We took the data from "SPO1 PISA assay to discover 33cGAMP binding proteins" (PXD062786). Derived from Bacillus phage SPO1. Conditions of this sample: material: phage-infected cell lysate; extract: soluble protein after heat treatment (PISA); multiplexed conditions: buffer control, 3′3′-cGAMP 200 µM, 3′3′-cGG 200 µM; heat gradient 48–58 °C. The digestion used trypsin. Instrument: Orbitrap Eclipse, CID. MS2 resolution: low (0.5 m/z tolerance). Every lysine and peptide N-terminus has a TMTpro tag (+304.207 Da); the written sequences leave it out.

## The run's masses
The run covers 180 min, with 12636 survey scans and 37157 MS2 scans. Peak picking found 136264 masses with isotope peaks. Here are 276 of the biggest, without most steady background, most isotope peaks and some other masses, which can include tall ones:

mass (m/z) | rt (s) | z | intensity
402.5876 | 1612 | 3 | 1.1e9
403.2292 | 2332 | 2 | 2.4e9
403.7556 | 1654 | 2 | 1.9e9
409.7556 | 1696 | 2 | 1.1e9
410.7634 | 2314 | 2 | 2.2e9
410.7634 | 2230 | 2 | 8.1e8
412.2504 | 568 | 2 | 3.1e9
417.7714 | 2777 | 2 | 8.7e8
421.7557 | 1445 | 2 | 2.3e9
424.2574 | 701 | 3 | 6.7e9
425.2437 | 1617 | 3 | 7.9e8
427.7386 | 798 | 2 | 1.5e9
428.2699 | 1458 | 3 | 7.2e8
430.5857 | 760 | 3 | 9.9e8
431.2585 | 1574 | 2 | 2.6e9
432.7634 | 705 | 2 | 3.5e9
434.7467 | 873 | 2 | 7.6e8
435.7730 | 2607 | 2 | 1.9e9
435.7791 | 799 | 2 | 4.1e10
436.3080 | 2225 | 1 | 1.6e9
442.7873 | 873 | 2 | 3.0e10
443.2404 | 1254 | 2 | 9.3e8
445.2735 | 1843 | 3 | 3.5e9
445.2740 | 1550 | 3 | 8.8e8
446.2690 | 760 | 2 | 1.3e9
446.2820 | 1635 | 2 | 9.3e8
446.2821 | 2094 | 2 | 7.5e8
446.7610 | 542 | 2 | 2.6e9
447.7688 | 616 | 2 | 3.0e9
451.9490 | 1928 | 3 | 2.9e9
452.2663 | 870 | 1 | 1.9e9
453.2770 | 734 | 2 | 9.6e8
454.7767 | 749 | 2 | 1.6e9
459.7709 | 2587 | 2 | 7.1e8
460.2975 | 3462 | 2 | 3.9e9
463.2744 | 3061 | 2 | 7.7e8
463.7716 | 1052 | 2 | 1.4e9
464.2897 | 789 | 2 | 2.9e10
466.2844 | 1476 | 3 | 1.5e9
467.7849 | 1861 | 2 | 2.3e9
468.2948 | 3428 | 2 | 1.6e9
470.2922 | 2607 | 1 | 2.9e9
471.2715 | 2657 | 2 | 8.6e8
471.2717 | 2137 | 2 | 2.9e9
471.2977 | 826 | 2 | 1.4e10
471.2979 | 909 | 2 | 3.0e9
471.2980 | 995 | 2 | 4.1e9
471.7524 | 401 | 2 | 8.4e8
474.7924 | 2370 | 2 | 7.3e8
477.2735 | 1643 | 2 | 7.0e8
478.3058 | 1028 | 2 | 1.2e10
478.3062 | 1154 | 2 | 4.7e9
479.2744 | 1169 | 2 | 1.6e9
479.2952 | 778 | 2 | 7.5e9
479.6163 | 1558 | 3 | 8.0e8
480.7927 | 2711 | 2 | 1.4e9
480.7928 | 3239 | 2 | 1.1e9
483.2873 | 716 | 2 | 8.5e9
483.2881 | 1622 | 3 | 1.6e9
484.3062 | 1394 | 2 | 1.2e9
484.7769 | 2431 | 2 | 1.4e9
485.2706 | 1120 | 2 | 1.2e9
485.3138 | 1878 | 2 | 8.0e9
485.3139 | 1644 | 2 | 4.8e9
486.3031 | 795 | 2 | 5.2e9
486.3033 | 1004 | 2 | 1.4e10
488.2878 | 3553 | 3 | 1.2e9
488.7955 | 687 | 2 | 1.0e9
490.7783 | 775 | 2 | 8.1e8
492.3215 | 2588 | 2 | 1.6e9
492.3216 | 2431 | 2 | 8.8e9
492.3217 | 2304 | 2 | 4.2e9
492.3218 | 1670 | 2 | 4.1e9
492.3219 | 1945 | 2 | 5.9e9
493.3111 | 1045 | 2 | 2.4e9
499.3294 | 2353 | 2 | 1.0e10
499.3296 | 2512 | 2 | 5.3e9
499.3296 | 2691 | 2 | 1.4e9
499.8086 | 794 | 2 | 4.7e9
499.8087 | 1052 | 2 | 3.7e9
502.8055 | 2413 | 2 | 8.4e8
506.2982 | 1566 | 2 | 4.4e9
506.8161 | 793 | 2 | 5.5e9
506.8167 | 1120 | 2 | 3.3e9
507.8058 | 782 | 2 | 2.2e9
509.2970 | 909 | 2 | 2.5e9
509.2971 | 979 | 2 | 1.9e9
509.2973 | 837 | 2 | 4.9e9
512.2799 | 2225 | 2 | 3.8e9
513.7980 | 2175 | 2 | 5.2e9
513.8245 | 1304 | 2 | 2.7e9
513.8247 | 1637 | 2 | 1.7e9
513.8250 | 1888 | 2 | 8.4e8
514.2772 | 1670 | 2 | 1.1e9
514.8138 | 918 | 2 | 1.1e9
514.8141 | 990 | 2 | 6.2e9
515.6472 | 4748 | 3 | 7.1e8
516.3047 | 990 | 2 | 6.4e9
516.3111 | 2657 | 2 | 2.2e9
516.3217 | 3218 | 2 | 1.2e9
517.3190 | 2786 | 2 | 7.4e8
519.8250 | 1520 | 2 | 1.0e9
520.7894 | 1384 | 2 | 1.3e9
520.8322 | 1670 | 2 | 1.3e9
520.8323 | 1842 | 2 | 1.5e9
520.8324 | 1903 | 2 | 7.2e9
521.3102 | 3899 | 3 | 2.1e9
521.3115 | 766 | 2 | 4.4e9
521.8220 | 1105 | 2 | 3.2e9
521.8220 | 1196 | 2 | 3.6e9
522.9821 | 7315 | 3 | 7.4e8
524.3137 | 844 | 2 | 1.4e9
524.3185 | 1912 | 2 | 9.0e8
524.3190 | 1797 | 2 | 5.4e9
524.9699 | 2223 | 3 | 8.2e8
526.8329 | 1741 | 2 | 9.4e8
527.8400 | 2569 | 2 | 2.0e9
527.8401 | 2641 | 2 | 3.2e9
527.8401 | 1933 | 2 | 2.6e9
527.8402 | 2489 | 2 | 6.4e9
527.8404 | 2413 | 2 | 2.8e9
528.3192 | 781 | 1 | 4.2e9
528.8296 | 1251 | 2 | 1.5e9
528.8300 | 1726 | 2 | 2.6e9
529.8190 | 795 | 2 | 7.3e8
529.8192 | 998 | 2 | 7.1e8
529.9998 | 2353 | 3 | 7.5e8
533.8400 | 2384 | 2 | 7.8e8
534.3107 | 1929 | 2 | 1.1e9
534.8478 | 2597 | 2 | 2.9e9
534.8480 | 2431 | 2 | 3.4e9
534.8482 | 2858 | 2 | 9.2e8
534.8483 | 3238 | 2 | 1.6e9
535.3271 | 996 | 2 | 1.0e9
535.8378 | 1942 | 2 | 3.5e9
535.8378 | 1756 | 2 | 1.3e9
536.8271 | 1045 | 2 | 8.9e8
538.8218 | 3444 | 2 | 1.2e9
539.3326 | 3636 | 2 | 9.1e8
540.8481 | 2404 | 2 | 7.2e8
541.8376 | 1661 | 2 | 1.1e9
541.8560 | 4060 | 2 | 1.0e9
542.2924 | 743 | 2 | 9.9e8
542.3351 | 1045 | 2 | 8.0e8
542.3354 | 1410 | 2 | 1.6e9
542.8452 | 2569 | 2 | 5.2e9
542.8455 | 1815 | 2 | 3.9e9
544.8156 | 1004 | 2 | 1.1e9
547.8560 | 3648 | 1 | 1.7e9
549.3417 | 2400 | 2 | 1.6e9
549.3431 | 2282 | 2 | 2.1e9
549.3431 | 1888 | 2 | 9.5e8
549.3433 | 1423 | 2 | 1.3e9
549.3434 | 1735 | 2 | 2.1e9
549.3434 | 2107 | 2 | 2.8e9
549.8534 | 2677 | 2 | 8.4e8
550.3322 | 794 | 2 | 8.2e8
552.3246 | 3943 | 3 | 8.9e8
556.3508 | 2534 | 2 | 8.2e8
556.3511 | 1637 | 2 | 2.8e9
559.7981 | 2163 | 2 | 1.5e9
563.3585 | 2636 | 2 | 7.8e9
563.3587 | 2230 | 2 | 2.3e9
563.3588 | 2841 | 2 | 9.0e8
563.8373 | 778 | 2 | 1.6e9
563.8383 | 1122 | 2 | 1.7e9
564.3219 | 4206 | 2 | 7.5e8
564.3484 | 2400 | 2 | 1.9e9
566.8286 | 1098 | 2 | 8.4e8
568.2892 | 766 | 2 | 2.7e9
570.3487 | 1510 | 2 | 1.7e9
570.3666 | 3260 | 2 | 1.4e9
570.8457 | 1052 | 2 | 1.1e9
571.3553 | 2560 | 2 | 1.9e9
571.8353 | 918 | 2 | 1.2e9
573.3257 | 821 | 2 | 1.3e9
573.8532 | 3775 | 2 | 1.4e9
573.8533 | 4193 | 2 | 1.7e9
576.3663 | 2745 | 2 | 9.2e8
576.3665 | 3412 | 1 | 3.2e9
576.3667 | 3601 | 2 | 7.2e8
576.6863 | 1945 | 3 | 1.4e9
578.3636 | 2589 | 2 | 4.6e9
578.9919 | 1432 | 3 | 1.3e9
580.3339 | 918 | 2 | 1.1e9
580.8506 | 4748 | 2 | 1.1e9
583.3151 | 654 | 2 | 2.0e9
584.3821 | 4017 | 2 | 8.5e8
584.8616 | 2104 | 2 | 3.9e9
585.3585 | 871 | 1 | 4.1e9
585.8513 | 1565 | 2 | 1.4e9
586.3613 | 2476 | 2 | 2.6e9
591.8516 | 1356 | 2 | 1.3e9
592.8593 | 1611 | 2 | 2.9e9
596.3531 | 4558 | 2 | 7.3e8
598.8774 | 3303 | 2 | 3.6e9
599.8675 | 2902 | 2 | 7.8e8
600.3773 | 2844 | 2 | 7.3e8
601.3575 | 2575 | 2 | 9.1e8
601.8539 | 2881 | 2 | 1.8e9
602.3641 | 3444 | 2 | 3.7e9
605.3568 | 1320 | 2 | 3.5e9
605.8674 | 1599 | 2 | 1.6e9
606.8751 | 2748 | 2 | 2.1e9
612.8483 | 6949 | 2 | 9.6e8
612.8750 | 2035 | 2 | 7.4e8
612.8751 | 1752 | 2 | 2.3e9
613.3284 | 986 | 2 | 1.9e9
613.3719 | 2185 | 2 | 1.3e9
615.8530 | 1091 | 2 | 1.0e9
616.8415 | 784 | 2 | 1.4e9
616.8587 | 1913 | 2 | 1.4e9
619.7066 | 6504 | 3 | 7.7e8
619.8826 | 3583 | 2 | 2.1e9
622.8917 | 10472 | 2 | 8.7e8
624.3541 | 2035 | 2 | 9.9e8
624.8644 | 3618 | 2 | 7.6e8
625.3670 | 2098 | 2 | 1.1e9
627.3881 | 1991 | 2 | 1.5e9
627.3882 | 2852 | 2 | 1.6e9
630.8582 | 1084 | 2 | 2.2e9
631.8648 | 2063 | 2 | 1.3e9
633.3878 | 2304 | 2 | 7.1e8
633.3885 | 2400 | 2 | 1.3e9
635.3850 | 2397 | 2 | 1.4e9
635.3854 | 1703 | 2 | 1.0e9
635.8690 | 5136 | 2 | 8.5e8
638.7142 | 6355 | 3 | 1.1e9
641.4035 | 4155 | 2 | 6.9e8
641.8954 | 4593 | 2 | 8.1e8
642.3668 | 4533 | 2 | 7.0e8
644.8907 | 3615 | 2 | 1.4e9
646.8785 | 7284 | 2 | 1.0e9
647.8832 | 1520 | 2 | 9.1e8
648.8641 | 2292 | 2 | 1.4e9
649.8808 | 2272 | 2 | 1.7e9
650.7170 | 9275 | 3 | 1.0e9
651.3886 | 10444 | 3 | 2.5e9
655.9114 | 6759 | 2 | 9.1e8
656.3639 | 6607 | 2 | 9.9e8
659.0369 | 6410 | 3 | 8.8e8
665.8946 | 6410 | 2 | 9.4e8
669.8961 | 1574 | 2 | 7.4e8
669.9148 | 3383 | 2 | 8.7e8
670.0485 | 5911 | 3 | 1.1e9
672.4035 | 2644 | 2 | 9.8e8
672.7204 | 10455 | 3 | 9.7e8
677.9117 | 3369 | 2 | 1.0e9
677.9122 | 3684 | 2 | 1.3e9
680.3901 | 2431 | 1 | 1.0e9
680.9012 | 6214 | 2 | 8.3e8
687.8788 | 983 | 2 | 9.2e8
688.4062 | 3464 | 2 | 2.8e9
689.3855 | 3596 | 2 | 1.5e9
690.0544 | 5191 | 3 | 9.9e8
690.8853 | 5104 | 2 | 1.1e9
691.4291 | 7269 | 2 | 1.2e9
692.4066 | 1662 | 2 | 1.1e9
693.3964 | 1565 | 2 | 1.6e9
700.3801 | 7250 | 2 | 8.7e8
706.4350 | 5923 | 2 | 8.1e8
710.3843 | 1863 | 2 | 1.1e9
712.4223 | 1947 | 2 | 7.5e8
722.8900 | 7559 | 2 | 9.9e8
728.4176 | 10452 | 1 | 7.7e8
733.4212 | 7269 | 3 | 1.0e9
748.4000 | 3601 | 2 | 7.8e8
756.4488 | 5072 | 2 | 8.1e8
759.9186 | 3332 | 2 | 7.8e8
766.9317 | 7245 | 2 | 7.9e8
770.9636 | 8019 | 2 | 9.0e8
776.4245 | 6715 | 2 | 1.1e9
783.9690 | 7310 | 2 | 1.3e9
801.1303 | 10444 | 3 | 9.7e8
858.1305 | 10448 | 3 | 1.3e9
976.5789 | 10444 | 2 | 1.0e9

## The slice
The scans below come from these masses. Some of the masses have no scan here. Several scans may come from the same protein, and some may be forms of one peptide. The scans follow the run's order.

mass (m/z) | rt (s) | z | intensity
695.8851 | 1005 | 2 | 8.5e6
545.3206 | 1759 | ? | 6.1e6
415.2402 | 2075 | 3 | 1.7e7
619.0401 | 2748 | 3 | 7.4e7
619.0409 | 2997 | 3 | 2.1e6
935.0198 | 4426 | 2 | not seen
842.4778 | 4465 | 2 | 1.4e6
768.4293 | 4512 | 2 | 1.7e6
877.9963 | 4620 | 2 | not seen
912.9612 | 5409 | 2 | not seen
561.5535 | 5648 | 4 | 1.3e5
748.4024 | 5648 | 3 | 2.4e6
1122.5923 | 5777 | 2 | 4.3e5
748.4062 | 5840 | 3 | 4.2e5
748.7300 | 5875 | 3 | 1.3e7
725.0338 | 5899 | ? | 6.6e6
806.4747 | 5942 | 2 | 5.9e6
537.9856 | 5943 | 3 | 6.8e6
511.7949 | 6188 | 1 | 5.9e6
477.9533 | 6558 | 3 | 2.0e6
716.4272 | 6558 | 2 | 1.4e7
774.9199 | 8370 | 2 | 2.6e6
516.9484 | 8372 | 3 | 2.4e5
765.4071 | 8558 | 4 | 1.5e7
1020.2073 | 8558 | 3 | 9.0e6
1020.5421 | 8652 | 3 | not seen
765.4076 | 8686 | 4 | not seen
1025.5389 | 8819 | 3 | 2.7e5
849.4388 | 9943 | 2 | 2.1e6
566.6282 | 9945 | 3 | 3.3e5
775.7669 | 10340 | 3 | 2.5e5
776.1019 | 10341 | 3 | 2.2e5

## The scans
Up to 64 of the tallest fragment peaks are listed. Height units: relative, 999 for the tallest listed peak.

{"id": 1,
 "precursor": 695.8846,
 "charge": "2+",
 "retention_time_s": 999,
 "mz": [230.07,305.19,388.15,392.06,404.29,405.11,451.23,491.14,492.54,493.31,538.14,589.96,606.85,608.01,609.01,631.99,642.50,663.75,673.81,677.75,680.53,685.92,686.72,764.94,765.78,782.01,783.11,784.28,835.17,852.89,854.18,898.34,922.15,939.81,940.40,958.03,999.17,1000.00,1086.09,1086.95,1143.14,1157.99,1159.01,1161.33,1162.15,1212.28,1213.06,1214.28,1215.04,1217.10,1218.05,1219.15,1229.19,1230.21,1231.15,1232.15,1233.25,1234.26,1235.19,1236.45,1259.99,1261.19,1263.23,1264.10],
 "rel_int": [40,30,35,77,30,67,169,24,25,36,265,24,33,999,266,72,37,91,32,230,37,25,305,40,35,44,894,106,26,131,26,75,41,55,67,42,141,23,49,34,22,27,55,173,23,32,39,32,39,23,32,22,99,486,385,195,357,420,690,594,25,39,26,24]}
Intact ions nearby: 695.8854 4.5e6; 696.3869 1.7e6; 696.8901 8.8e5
Best match: STDSSASK, 98%
Annotation:
ion	m/z
b1	392.06
y1	451.23
y2	538.14
b3	608.01
prec-18(2+)	686.72
b5	782.01
y5	783.11
y5 isotope	784.28
b6-18	835.17
y6	898.34
b7-18	922.15
b7	940.40
y7	999.17
y7 isotope	1000.00

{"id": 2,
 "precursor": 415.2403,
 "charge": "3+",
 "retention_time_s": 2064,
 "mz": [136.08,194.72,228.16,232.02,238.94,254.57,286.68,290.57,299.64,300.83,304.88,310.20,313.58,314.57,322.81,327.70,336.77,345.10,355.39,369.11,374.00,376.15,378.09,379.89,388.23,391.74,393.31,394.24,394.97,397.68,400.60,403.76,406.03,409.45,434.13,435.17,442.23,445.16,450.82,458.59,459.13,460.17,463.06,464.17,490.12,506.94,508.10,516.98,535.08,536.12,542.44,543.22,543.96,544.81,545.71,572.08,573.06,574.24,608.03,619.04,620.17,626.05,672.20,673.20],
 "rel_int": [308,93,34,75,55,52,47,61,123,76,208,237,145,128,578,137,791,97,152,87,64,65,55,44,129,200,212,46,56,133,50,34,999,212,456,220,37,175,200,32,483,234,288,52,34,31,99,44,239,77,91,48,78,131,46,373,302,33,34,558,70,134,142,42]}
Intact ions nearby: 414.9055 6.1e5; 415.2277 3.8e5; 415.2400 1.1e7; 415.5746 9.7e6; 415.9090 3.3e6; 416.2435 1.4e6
Best match: ETHINLGR, 98%
Annotation:
ion	m/z
y2	232.02
y5(2+)	286.68
b3(2+)	336.77
y3	345.10
y6(2+)	355.39
b4(2+)	393.31
y7(2+) or a1	406.03
prec-18(3+)	409.45
b1	434.13
y4	459.13
b2 or b7(2+)	535.08
y5	572.08
b3	672.20
b3 isotope	673.20

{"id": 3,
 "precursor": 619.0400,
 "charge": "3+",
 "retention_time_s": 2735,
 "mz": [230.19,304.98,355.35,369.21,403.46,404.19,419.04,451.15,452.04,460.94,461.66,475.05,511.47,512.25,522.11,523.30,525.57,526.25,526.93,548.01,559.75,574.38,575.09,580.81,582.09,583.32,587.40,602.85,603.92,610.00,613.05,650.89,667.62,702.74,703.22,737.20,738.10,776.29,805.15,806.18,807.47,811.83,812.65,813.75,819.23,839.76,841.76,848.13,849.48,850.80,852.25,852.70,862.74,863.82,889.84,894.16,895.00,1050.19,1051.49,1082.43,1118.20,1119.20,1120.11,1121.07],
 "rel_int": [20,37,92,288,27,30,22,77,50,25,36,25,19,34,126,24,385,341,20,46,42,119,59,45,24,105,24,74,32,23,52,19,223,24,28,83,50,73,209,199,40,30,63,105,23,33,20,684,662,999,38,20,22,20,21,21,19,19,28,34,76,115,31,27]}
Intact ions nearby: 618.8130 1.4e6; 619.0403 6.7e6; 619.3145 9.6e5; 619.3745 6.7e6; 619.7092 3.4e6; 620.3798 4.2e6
Best match: KPSEPGEAK, 99%
Source protein: Gp11.1 (11.1, B6V2P6)
Annotation:
ion	m/z
b1(2+)	369.21
y1	451.15
y2	522.11
y2 isotope	523.30
b4(2+)	525.57
y8(2+)	559.75
b5(2+)	574.38
b7(2+)	667.62
b8(2+)	702.74
b1	737.20
b1 isotope	738.10
y5	805.15
y8	1118.20

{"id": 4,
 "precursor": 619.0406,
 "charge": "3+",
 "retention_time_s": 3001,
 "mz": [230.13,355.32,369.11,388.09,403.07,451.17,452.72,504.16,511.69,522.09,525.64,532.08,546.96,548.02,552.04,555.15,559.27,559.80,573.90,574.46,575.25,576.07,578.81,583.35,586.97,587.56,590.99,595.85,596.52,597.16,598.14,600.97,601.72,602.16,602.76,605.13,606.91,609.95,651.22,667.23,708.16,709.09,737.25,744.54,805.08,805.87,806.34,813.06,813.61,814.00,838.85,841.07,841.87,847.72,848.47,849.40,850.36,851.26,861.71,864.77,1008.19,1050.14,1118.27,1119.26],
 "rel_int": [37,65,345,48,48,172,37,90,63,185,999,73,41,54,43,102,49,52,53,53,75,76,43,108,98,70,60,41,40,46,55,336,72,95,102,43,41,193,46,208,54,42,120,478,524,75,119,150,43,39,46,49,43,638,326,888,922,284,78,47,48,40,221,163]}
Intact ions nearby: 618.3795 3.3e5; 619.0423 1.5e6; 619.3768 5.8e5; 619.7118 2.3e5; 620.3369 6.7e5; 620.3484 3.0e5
The same precursor as scan 3, but 4 min later. The peaks in common include that scan's b1(2+), b4(2+), b7(2+), y1, y2, y5, y8 and y8(2+).
Best match: KPSEPGEAK, 99%
Source protein: Gp11.1 (11.1, B6V2P6)
Annotation:
ion	m/z
b1(2+)	369.11
y5(2+)	403.07
y1	451.17
y2-18	504.16
y2	522.09
b4(2+)	525.64
y8(2+)	559.80
b6(2+)	602.76
y3	651.22
b7(2+)	667.23
y4	708.16
b1	737.25
y5	805.08
a2	806.34
y8	1118.27
y8 isotope	1119.26

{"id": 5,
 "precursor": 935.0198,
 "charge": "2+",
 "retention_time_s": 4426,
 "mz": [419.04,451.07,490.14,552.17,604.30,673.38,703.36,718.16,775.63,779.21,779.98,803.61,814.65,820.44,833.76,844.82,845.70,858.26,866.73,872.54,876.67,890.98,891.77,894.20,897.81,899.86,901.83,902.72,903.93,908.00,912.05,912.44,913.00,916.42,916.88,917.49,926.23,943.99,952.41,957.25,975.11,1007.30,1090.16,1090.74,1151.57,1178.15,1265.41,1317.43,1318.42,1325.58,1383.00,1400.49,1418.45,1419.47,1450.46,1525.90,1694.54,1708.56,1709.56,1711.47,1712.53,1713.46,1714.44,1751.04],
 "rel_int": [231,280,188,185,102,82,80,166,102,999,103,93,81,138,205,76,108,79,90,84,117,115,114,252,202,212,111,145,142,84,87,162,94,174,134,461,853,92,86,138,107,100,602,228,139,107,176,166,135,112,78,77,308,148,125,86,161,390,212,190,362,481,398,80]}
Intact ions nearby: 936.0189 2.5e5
Best match: NANNGSIDNLTK, 99%
Source protein: Gp11.1 (11.1, B6V2P6)
Annotation:
ion	m/z
b1	419.04
y1	451.07
b2	490.14
y2	552.17
b3	604.30
b4	718.16
y4	779.21
y5	894.20
b7-18	957.25
b7	975.11
y6	1007.30
b8	1090.16
y8	1151.57
y9	1265.41
b10	1317.43
b10 isotope	1318.42
b11-18	1400.49
b11	1418.45
b11 isotope	1419.47
y11	1450.46

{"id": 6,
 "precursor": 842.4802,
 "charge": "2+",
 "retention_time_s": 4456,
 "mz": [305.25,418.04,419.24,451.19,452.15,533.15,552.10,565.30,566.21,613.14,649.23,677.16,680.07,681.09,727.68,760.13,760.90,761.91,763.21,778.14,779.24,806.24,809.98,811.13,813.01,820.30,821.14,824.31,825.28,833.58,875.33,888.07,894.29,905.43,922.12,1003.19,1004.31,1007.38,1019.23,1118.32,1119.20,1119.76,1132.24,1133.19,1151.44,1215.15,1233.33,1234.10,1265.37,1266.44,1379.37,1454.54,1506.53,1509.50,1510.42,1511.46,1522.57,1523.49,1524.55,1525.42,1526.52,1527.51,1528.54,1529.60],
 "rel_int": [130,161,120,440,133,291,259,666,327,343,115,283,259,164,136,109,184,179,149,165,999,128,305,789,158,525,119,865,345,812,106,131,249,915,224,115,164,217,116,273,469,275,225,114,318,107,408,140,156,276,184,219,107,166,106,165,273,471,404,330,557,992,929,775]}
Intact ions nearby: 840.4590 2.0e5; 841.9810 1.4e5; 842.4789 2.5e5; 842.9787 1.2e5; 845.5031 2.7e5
Compared with scan 5, this peptide measures about 185.08 Da lighter. The peaks in common include that scan's y1, y2, y4, y5, y6, y8 and y9. Moved by the same mass: scan 5's b4 to 533.15 (b2 here), b8 to 905.43 (b6 here), b10 to 1132.24 (b8 here), b11 to 1233.33 (b9 here).
Best match: NNGSIDNLTK, 99%
Source protein: Gp11.1 (11.1, B6V2P6)
Annotation:
ion	m/z
y1	451.19
y1 isotope	452.15
b2	533.15
y2	552.10
a4	649.23
b4	677.16
y4	779.24
prec-18(2+)	833.58
y5	894.29
b6	905.43
y6	1007.38
b7	1019.23
b8	1132.24
b8 isotope	1133.19
y8	1151.44
b9	1233.33
y9	1265.37

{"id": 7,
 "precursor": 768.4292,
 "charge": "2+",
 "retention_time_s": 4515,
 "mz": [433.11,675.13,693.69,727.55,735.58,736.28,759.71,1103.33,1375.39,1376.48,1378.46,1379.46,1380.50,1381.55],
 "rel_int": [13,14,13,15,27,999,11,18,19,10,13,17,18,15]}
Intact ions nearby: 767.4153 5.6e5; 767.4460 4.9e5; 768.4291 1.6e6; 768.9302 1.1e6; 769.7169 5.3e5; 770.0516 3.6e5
Best match: QLEQM(ox)QIGIR, 55%
Source protein: Gp11.1 (11.1, B6V2P6), if the peptide is right
Annotation:
ion	m/z
b1	433.11

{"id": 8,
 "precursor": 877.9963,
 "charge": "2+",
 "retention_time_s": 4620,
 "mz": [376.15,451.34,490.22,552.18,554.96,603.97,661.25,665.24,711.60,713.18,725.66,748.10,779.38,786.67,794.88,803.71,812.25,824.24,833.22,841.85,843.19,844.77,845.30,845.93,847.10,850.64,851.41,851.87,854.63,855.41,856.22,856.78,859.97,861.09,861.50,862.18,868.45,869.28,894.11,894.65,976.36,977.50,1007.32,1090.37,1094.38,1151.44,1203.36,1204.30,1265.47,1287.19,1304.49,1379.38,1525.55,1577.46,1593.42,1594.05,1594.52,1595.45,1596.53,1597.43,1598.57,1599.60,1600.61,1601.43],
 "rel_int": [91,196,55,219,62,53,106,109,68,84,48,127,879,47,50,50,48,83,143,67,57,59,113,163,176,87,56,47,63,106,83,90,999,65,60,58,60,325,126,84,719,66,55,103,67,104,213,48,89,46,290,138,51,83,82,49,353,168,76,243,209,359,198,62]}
Relative to scan 6, this peptide measures about 71.03 Da heavier. The peaks in common include scan 6's y1, y2, y4, y5, y6, y8 and y9. Shifted by that mass: that scan's b2 to 603.97 (b3 here), b4 to 748.10 (b5 here), b6 to 976.36 (b7 here), b7 to 1090.37 (b8 here), b8 to 1203.36 (b9 here).
Best match: ANNGSIDNLTK, 99%
Source protein: Gp11.1 (11.1, B6V2P6)
Annotation:
ion	m/z
b1	376.15
y1	451.34
b2	490.22
y2	552.18
b3	603.97
b4	661.25
y3	665.24
b5	748.10
y4	779.38
a6	833.22
b6-18	843.19
b6	861.50
prec-18(2+)	869.28
y5	894.11
b7	976.36
b7 isotope	977.50
y6	1007.32
b8	1090.37
y7	1094.38
y8	1151.44
b9	1203.36
b9 isotope	1204.30
y9	1265.47
b10	1304.49
y10	1379.38

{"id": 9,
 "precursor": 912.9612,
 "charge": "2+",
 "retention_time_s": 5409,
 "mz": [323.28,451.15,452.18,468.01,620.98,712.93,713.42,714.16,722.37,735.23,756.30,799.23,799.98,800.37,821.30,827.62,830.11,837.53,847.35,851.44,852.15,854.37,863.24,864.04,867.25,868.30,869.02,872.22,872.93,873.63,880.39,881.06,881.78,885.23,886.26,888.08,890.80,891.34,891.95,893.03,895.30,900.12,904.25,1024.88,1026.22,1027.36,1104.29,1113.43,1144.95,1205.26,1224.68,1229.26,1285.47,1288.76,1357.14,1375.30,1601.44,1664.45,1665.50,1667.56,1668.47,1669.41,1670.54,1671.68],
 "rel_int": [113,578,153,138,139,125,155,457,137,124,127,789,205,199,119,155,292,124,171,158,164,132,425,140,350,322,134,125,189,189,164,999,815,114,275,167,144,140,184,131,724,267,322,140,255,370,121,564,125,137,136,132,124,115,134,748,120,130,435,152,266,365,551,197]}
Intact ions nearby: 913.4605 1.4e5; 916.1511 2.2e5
Best match: YESDTPDFDK, 90%
Annotation:
ion	m/z
y1	451.15
y1 isotope	452.18
b1	468.01
y3	713.42
b4	799.23
b5	900.12
prec-18(2+)	904.25
y6	1026.22

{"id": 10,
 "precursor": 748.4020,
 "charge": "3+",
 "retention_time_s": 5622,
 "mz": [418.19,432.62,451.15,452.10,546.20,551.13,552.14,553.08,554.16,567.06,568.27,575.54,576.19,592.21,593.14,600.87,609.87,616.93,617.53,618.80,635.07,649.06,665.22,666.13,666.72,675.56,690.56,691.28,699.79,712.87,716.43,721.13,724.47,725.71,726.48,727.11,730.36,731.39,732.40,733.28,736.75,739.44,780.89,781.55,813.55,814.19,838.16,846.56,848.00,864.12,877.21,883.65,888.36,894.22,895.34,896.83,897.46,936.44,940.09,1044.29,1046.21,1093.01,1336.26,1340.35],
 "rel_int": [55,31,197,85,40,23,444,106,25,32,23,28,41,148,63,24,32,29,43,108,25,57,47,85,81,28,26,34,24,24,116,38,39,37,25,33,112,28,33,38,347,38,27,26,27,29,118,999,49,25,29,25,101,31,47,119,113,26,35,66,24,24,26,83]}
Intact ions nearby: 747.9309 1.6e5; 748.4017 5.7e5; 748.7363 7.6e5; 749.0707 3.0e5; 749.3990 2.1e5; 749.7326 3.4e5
Against scan 5, this peptide measures about 374.16 Da heavier. The peaks in common include scan 5's y1, y2 and y5.
Best match: M(ox)LNNANNGSIDNLTK, 99%
Source protein: Gp11.1 (11.1, B6V2P6)
Annotation:
ion	m/z
y1	451.15
y2	552.14
y2 isotope	553.08
y8(2+)	576.19
b9(2+)	618.80
y3	665.22
b10-18(2+)	666.13
b13(2+)	846.56
y5	894.22
b14(2+) or y14(2+)	896.83

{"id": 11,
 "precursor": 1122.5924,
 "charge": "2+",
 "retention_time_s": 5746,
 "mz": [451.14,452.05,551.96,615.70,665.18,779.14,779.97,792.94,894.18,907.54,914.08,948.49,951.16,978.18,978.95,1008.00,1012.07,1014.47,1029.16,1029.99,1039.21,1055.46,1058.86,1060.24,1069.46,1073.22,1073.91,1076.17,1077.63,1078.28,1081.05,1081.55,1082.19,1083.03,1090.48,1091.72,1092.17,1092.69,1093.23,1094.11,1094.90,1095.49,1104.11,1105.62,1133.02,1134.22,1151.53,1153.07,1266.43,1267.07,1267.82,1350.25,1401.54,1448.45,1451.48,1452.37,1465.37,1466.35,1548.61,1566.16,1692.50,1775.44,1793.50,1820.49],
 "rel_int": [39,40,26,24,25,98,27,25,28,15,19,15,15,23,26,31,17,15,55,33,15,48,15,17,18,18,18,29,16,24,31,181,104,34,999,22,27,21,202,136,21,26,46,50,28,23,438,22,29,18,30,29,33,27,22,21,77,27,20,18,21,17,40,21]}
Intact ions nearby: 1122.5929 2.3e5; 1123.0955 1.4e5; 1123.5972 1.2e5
Compared with scan 10, the neutral mass is about 0.99 Da heavier. Recurring here: scan 10's y1, y2, y3 and y5.
Best match: M(ox)LNNANN(deam)GSIDNLTK, 98%
Source protein: Gp11.1 (11.1, B6V2P6)
Annotation:
ion	m/z
y1	451.14
b1	452.05
y2	551.96
y3	665.18
y4	779.14
y4 isotope	779.97
y5	894.18
b6	978.18
b7	1093.23
b7 isotope	1094.11
y8	1151.53
y9	1266.43
b10	1350.25
b11-17	1448.45
y11	1451.48
y11 isotope	1452.37
b11	1465.37
b11 isotope	1466.35
y12-17	1548.61
b13	1692.50
b14	1793.50

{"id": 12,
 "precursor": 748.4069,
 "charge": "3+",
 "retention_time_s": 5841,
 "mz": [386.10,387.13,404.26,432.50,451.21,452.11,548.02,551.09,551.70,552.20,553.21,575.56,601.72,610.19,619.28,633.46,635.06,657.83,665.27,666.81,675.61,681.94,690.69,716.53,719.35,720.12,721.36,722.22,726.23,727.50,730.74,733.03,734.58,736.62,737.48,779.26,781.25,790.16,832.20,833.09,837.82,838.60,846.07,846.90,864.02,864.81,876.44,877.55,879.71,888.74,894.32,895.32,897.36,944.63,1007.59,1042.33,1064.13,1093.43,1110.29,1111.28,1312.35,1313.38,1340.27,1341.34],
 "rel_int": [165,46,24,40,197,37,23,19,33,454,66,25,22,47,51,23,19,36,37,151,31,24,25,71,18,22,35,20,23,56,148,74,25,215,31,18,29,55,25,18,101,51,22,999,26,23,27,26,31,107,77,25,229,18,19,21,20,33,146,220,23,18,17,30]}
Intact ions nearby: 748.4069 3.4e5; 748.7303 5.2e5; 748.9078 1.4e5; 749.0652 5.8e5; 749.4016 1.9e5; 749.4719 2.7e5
The same precursor as scan 10, but 4 min later. Shared peaks include scan 10's b13(2+), y1, y2, y3 and y5.
Best match: M(ox)LNNANNGSIDNLTK, 90%
Source protein: Gp11.1 (11.1, B6V2P6)
Annotation:
ion	m/z
y1	451.21
y2	552.20
y2 isotope	553.21
y9(2+)	633.46
y3	665.27
b10-17(2+) or b10-18(2+)	666.81
b13-18(2+) or b13-17(2+)	837.82
b13(2+)	846.90
y5-18	876.44
y5	894.32
y5 isotope	895.32
b14(2+)	897.36

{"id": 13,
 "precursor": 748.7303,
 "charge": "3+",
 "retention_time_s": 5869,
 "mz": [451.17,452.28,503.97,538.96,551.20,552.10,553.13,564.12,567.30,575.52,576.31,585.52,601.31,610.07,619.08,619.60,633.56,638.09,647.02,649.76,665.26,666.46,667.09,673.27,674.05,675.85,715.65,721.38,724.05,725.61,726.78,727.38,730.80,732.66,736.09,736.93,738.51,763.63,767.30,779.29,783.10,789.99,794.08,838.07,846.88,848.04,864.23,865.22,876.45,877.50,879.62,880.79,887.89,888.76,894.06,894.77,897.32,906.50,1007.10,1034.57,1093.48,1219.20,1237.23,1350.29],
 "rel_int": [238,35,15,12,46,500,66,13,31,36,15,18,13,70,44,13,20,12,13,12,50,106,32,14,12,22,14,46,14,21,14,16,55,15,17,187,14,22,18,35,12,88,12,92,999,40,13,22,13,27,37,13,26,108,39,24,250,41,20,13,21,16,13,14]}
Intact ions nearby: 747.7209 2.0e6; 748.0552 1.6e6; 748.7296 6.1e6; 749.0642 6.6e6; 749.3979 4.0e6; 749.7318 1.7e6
Best match: M(ox)LNNANN(deam)GSIDNLTK, 45% / M(ox)LNN(deam)ANNGSIDNLTK, 20% / M(ox)LN(deam)NANNGSIDNLTK, 20% / M(ox)LNNAN(deam)NGSIDNLTK, 10%
The fragments leave the site open.
Source protein: Gp11.1 (11.1, B6V2P6)
Annotation, assuming the first:
ion	m/z
y1	451.17
y1 isotope	452.28
y2	552.10
y2 isotope	553.13
b8(2+)	575.52
b9-18(2+)	610.07
b9(2+)	619.08
y3	665.26
b10-18(2+)	666.46
b10(2+)	675.85
y4	779.29
b12(2+)	789.99
b13-18(2+)	838.07
b13(2+)	846.88
y14-18(2+)	887.89
b14(2+) or y14(2+)	897.32
b7	1093.48

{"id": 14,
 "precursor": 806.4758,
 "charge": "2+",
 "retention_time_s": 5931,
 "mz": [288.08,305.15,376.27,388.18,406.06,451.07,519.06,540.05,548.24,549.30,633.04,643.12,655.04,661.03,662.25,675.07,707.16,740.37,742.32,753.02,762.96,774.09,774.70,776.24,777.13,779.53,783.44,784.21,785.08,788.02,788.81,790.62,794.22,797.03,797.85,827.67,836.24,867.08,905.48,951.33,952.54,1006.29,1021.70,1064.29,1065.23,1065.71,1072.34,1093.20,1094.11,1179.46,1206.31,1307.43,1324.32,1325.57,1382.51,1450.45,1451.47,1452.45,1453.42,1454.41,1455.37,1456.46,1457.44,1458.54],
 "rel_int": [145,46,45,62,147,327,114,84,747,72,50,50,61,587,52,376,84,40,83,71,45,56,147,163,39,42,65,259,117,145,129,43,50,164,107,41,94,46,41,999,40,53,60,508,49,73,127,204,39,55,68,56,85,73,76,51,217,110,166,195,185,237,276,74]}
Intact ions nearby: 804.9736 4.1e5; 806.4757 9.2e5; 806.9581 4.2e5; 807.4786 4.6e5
Best match: TISTEDLPK, 99%
Annotation:
ion	m/z
b1	406.06
y1	451.07
b2	519.06
y2	548.24
y2 isotope	549.30
y3-18	643.12
y3	661.03
b4	707.16
y4	776.24
y4 isotope	777.13
prec-18(2+)	797.03
b5	836.24
y5	905.48
b6	951.33
y6	1006.29
b7	1064.29
b7 isotope	1065.23
y7	1093.20
y7 isotope	1094.11
y8	1206.31

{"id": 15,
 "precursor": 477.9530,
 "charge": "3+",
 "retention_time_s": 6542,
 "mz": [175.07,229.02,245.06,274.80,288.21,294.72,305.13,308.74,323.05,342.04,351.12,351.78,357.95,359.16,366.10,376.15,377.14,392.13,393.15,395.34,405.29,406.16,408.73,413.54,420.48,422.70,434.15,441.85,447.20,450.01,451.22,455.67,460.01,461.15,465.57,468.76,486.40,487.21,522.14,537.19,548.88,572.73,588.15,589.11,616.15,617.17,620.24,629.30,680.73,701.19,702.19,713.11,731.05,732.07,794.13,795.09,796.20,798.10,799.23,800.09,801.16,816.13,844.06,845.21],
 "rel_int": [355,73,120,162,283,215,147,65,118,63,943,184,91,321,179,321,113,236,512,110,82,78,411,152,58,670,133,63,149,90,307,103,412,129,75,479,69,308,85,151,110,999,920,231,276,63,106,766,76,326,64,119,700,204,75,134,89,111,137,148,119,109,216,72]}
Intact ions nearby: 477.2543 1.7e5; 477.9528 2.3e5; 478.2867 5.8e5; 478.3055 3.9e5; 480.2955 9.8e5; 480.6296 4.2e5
Best match: AVILDEQAIR, 99%
Annotation:
ion	m/z
y1	175.07
y2	288.21
y5(2+)	308.74
y3-17	342.04
y3	359.16
y6(2+)	366.10
b1	376.15
b1 isotope	377.14
b5(2+)	408.73
y7(2+)	422.70
a2	447.20
y4	487.21
b7(2+)	537.19
b8(2+)	572.73
b3	588.15
b3 isotope	589.11
y5	616.15
y5 isotope	617.17
b9-18(2+)	620.24
b9(2+)	629.30
b4	701.19
b4 isotope	702.19
y6	731.05
y6 isotope	732.07

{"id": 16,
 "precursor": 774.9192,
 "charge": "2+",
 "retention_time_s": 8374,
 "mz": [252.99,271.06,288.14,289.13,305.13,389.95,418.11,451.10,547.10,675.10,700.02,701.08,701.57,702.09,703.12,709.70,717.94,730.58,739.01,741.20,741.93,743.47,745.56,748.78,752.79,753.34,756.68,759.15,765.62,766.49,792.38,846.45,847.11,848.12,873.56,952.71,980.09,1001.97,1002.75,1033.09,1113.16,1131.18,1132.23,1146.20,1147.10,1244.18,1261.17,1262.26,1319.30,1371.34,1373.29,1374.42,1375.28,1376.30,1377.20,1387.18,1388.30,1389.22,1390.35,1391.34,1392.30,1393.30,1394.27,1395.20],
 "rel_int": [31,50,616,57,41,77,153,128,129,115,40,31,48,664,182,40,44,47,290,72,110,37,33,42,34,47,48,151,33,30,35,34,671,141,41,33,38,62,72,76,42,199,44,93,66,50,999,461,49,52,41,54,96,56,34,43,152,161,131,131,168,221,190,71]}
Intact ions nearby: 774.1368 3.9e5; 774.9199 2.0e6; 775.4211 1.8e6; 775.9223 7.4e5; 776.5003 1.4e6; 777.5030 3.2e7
Best match: IEQGDWIDLR, 99%
Annotation:
ion	m/z
y2	288.14
a1	389.95
b1	418.11
b2	547.10
b3	675.10
y5	702.09
y5 isotope	703.12
prec-18(2+)	765.62
b5	847.11
b5 isotope	848.12
b6	1033.09
y9-18	1113.16
y9	1131.18
y9 isotope	1132.23
b7	1146.20
b7 isotope	1147.10
b8	1261.17
b8 isotope	1262.26
b9	1374.42

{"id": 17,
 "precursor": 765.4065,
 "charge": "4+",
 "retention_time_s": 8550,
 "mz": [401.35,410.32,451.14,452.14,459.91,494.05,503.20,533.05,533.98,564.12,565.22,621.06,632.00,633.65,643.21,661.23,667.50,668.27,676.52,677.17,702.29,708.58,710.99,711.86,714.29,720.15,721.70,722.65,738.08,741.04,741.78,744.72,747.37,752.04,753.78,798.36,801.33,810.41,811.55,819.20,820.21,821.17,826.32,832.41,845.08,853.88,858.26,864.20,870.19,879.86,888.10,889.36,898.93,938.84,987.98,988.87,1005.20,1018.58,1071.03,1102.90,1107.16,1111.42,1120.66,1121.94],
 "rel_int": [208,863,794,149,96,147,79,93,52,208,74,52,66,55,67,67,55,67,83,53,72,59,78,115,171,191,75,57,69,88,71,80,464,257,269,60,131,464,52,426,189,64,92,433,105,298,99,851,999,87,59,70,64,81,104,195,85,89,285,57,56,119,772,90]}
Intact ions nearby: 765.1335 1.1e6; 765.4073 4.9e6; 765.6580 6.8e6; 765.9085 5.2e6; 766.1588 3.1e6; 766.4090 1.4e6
Best match: EVQTGSVEENEISSTVM(ox)VPGTLK, 99%
Annotation:
ion	m/z
y5(2+) or b5(2+)	410.32
y1	451.14
y1 isotope	452.14
b2	533.05
y2	564.12
y2 isotope	565.22
b3-18	643.21
b3	661.23
y11(2+)	720.15
b11-18(2+)	744.72
b11(2+)	753.78
b12(2+)	810.41
y5 or b5	819.20
b13(2+)	853.88
b15-18(2+)	938.84
b7	1005.20
b17(2+)	1071.03
b18-18(2+) or y18-18(2+)	1111.42
y18(2+) or b18(2+)	1120.66

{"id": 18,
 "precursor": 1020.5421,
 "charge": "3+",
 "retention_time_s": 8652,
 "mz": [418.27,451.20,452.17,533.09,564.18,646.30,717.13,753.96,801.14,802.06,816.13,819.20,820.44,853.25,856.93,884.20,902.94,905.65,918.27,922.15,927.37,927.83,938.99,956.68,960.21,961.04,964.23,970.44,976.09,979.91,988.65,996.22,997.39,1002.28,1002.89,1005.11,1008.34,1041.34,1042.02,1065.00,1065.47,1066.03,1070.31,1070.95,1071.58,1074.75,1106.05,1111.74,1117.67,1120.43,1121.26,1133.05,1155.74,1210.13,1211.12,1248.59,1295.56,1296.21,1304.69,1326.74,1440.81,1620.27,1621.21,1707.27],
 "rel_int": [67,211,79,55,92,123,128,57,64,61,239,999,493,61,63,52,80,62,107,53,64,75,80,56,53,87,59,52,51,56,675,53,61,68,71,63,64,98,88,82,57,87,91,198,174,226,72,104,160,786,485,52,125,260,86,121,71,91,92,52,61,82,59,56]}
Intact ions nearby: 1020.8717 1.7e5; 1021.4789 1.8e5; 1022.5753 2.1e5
Best match: EVQTGSVEENEISSTVM(ox)VPGTLK at M+1, 85%
Annotation:
ion	m/z
y1	451.20
y1 isotope	452.17
b2	533.09
y2	564.18
b11(2+)	753.96
y5 or b5	819.20
y6	918.27
b15-18(2+)	938.99
b16-18(2+)	988.65
b16(2+)	997.39
y7	1065.47
b17(2+)	1070.95
y18(2+) or b18(2+)	1120.43
y9-17 or b21(2+)	1248.59
b22-18(2+)	1295.56
b22(2+)	1304.69

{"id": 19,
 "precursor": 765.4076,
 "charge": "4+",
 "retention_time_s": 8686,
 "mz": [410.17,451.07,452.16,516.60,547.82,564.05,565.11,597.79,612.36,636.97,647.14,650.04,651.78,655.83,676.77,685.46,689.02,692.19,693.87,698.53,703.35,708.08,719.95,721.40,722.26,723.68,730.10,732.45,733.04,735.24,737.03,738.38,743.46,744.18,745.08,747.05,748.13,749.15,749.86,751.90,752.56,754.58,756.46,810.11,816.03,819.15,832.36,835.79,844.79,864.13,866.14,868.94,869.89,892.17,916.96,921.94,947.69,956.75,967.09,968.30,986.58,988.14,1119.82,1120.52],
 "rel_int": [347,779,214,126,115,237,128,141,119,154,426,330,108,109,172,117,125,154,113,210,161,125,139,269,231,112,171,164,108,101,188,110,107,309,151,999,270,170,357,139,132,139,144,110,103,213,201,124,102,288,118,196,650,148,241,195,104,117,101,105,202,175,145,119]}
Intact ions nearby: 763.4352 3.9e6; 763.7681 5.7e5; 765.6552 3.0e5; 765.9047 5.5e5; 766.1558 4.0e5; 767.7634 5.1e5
The same precursor as scan 17, but 2 min later. Shared peaks include that scan's b12(2+), y1 and y2.
Best match: EVQTGSVEENEISSTVM(ox)VPGTLK, 90%
Annotation:
ion	m/z
y5(2+) or b5(2+)	410.17
y1	451.07
y1 isotope	452.16
y2	564.05
y3-18	647.14
b4-18	744.18
b4-18 isotope	745.08
b12(2+)	810.11
b5 or y5	819.15
b15(2+)	947.69
y18(2+) or b18(2+)	1120.52

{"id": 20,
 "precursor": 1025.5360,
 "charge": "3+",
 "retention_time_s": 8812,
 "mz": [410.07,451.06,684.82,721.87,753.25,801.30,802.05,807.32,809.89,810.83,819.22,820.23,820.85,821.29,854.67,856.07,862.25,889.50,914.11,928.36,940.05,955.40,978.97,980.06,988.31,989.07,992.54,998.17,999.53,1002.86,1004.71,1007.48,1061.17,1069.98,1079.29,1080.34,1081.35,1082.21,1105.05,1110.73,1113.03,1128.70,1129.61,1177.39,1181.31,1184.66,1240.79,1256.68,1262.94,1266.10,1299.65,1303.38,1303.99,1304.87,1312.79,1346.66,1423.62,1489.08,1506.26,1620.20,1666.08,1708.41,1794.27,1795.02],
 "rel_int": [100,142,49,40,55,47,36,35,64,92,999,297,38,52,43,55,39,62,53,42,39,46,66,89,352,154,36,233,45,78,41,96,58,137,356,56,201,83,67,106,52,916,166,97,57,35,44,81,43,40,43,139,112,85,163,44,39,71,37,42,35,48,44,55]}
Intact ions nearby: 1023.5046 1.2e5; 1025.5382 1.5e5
Best match: EVQTGSVEENEISSTVM(diox)VPGTLK, 40%
Annotation:
ion	m/z
y5(2+) or b5(2+)	410.07
y1	451.06
y10(2+)	684.82
b12(2+)	810.83
y5 or b5	819.22
b16-18(2+) or b7-17	988.31
b17-18(2+)	1069.98
b17(2+)	1079.29
y7	1081.35
y7 isotope	1082.21
y18(2+) or b18(2+)	1128.70
b19(2+)	1177.39
b22-18(2+)	1303.38
b22(2+) or y22-17(2+)	1312.79

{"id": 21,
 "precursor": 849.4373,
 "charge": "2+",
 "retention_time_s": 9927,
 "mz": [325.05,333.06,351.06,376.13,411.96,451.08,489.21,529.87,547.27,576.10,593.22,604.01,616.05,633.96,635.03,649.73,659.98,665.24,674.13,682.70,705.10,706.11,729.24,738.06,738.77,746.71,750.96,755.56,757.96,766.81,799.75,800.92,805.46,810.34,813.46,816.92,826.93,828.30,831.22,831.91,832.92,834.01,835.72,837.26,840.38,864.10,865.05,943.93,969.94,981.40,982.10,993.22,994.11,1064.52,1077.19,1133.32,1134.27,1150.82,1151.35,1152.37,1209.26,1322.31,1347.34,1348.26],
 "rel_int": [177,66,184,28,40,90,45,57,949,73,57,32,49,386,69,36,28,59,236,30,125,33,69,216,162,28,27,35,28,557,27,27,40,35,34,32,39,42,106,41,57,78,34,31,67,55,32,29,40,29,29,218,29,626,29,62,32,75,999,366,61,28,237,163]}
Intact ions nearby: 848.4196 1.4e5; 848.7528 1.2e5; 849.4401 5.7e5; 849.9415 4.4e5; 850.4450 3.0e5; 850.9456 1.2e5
Best match: ALDM(ox)LEASPVQGF, 99%
Annotation:
ion	m/z
y3	351.06
b1	376.13
b2	489.21
y5	547.27
a3	576.10
b3	604.01
y6-18	616.05
y6	633.96
y6 isotope	635.03
y7	705.10
y7 isotope	706.11
b6	993.22
b6 isotope	994.11
b7	1064.52
y10-17	1077.19
b8-18	1133.32
b8-18 isotope	1134.27
b8	1151.35
b8 isotope	1152.37
y11	1209.26
y12	1322.31
b10	1347.34
b10 isotope	1348.26

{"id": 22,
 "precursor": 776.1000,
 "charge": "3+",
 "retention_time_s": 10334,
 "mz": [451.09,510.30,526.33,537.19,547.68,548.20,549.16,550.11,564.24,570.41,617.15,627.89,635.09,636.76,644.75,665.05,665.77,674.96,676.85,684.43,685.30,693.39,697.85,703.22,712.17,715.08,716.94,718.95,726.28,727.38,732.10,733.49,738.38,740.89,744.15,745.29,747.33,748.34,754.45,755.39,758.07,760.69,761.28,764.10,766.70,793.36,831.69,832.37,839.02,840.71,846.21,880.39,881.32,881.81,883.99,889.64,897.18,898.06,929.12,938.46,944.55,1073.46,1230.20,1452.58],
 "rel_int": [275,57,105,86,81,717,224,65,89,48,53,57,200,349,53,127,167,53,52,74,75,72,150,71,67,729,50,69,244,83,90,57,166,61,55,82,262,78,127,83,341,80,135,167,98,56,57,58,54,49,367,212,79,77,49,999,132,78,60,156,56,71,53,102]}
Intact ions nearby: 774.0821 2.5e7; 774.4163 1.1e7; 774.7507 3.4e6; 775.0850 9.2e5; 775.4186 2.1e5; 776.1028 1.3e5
Best match: LDGLQLEQAGVDFSPK at M+1, 95%
Annotation:
ion	m/z
y1	451.09
b7(2+)	537.19
y2	548.20
y2 isotope	549.16
y3-18	617.15
y3	635.09
b9(2+)	636.76
b10(2+)	665.77
b4-18	685.30
b4	703.22
b11(2+)	715.08
b13(2+)	846.21
b14-18(2+) or y5-17	880.39
b14(2+)	889.64
y5 or y14(2+)	897.18
b15(2+)	938.46
b6	944.55
b7	1073.46

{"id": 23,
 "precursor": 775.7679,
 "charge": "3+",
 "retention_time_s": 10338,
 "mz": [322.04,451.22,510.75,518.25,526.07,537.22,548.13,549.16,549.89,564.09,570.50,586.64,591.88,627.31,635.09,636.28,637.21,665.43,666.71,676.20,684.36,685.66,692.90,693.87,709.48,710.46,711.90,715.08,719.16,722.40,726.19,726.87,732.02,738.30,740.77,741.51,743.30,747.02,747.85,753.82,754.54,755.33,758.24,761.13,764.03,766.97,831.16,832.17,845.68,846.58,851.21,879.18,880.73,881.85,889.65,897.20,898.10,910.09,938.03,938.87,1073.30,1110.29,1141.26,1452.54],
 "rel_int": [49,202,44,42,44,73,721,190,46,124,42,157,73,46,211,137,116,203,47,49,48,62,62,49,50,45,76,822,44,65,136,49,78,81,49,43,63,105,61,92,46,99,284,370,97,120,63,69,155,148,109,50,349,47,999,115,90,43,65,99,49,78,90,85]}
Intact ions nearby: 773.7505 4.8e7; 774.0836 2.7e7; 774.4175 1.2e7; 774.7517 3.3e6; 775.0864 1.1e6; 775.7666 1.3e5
Best match: LDGLQLEQAGVDFSPK, 90%
Annotation:
ion	m/z
y1	451.22
y2	548.13
y2 isotope	549.16
y3	635.09
b10(2+)	665.43
b11(2+)	715.08
b5	831.16
b13(2+)	845.68
y5-18	879.18
b14-18(2+)	880.73
b14(2+)	889.65
y5	897.20
b15(2+)	938.03
b7	1073.30

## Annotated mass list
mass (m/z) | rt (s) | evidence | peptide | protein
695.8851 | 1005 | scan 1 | STDSSASK | -
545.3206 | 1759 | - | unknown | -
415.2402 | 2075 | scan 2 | ETHINLGR | -
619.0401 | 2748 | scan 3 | KPSEPGEAK | Gp11.1 (B6V2P6)
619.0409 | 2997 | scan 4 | KPSEPGEAK | Gp11.1 (B6V2P6)
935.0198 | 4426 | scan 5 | NANNGSIDNLTK | Gp11.1 (B6V2P6)
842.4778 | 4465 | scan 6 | NNGSIDNLTK | Gp11.1 (B6V2P6)
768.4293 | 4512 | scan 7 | QLEQM(ox)QIGIR (uncertain) | Gp11.1 (B6V2P6), if the peptide is right
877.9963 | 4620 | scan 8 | ANNGSIDNLTK | Gp11.1 (B6V2P6)
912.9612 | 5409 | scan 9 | YESDTPDFDK | -
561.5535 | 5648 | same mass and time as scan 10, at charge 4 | M(ox)LNNANNGSIDNLTK | Gp11.1 (B6V2P6)
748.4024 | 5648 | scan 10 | M(ox)LNNANNGSIDNLTK | Gp11.1 (B6V2P6)
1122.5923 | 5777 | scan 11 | M(ox)LNNANN(deam)GSIDNLTK | Gp11.1 (B6V2P6)
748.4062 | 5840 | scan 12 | M(ox)LNNANNGSIDNLTK | Gp11.1 (B6V2P6)
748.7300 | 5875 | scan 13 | M(ox)LNNANN(deam)GSIDNLTK (site uncertain) | Gp11.1 (B6V2P6)
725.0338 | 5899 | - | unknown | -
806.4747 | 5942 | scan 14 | TISTEDLPK | -
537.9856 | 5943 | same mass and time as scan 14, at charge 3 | TISTEDLPK | -
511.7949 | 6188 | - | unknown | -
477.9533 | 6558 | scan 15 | AVILDEQAIR | -
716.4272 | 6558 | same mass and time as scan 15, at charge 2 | AVILDEQAIR | -
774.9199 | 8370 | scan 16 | IEQGDWIDLR | -
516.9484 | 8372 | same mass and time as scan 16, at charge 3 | IEQGDWIDLR | -
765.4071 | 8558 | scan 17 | EVQTGSVEENEISSTVM(ox)VPGTLK | -
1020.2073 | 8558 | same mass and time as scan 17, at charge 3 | EVQTGSVEENEISSTVM(ox)VPGTLK | -
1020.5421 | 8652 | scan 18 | EVQTGSVEENEISSTVM(ox)VPGTLK at M+1 | -
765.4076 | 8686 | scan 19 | EVQTGSVEENEISSTVM(ox)VPGTLK | -
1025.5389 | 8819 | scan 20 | EVQTGSVEENEISSTVM(diox)VPGTLK (only a guess) | -
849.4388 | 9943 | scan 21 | ALDM(ox)LEASPVQGF | -
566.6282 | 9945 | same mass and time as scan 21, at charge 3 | ALDM(ox)LEASPVQGF | -
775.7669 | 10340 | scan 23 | LDGLQLEQAGVDFSPK | -
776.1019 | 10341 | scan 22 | LDGLQLEQAGVDFSPK at M+1 | -

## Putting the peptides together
- Scans 3, 4, 5, 6, 8, 10, 11, 12 and 13: 5 peptides of Gp11.1 (11.1, B6V2P6). These scans cover residues 1-15 and 125-133 of its 260 residues. Scan 7 may belong here too.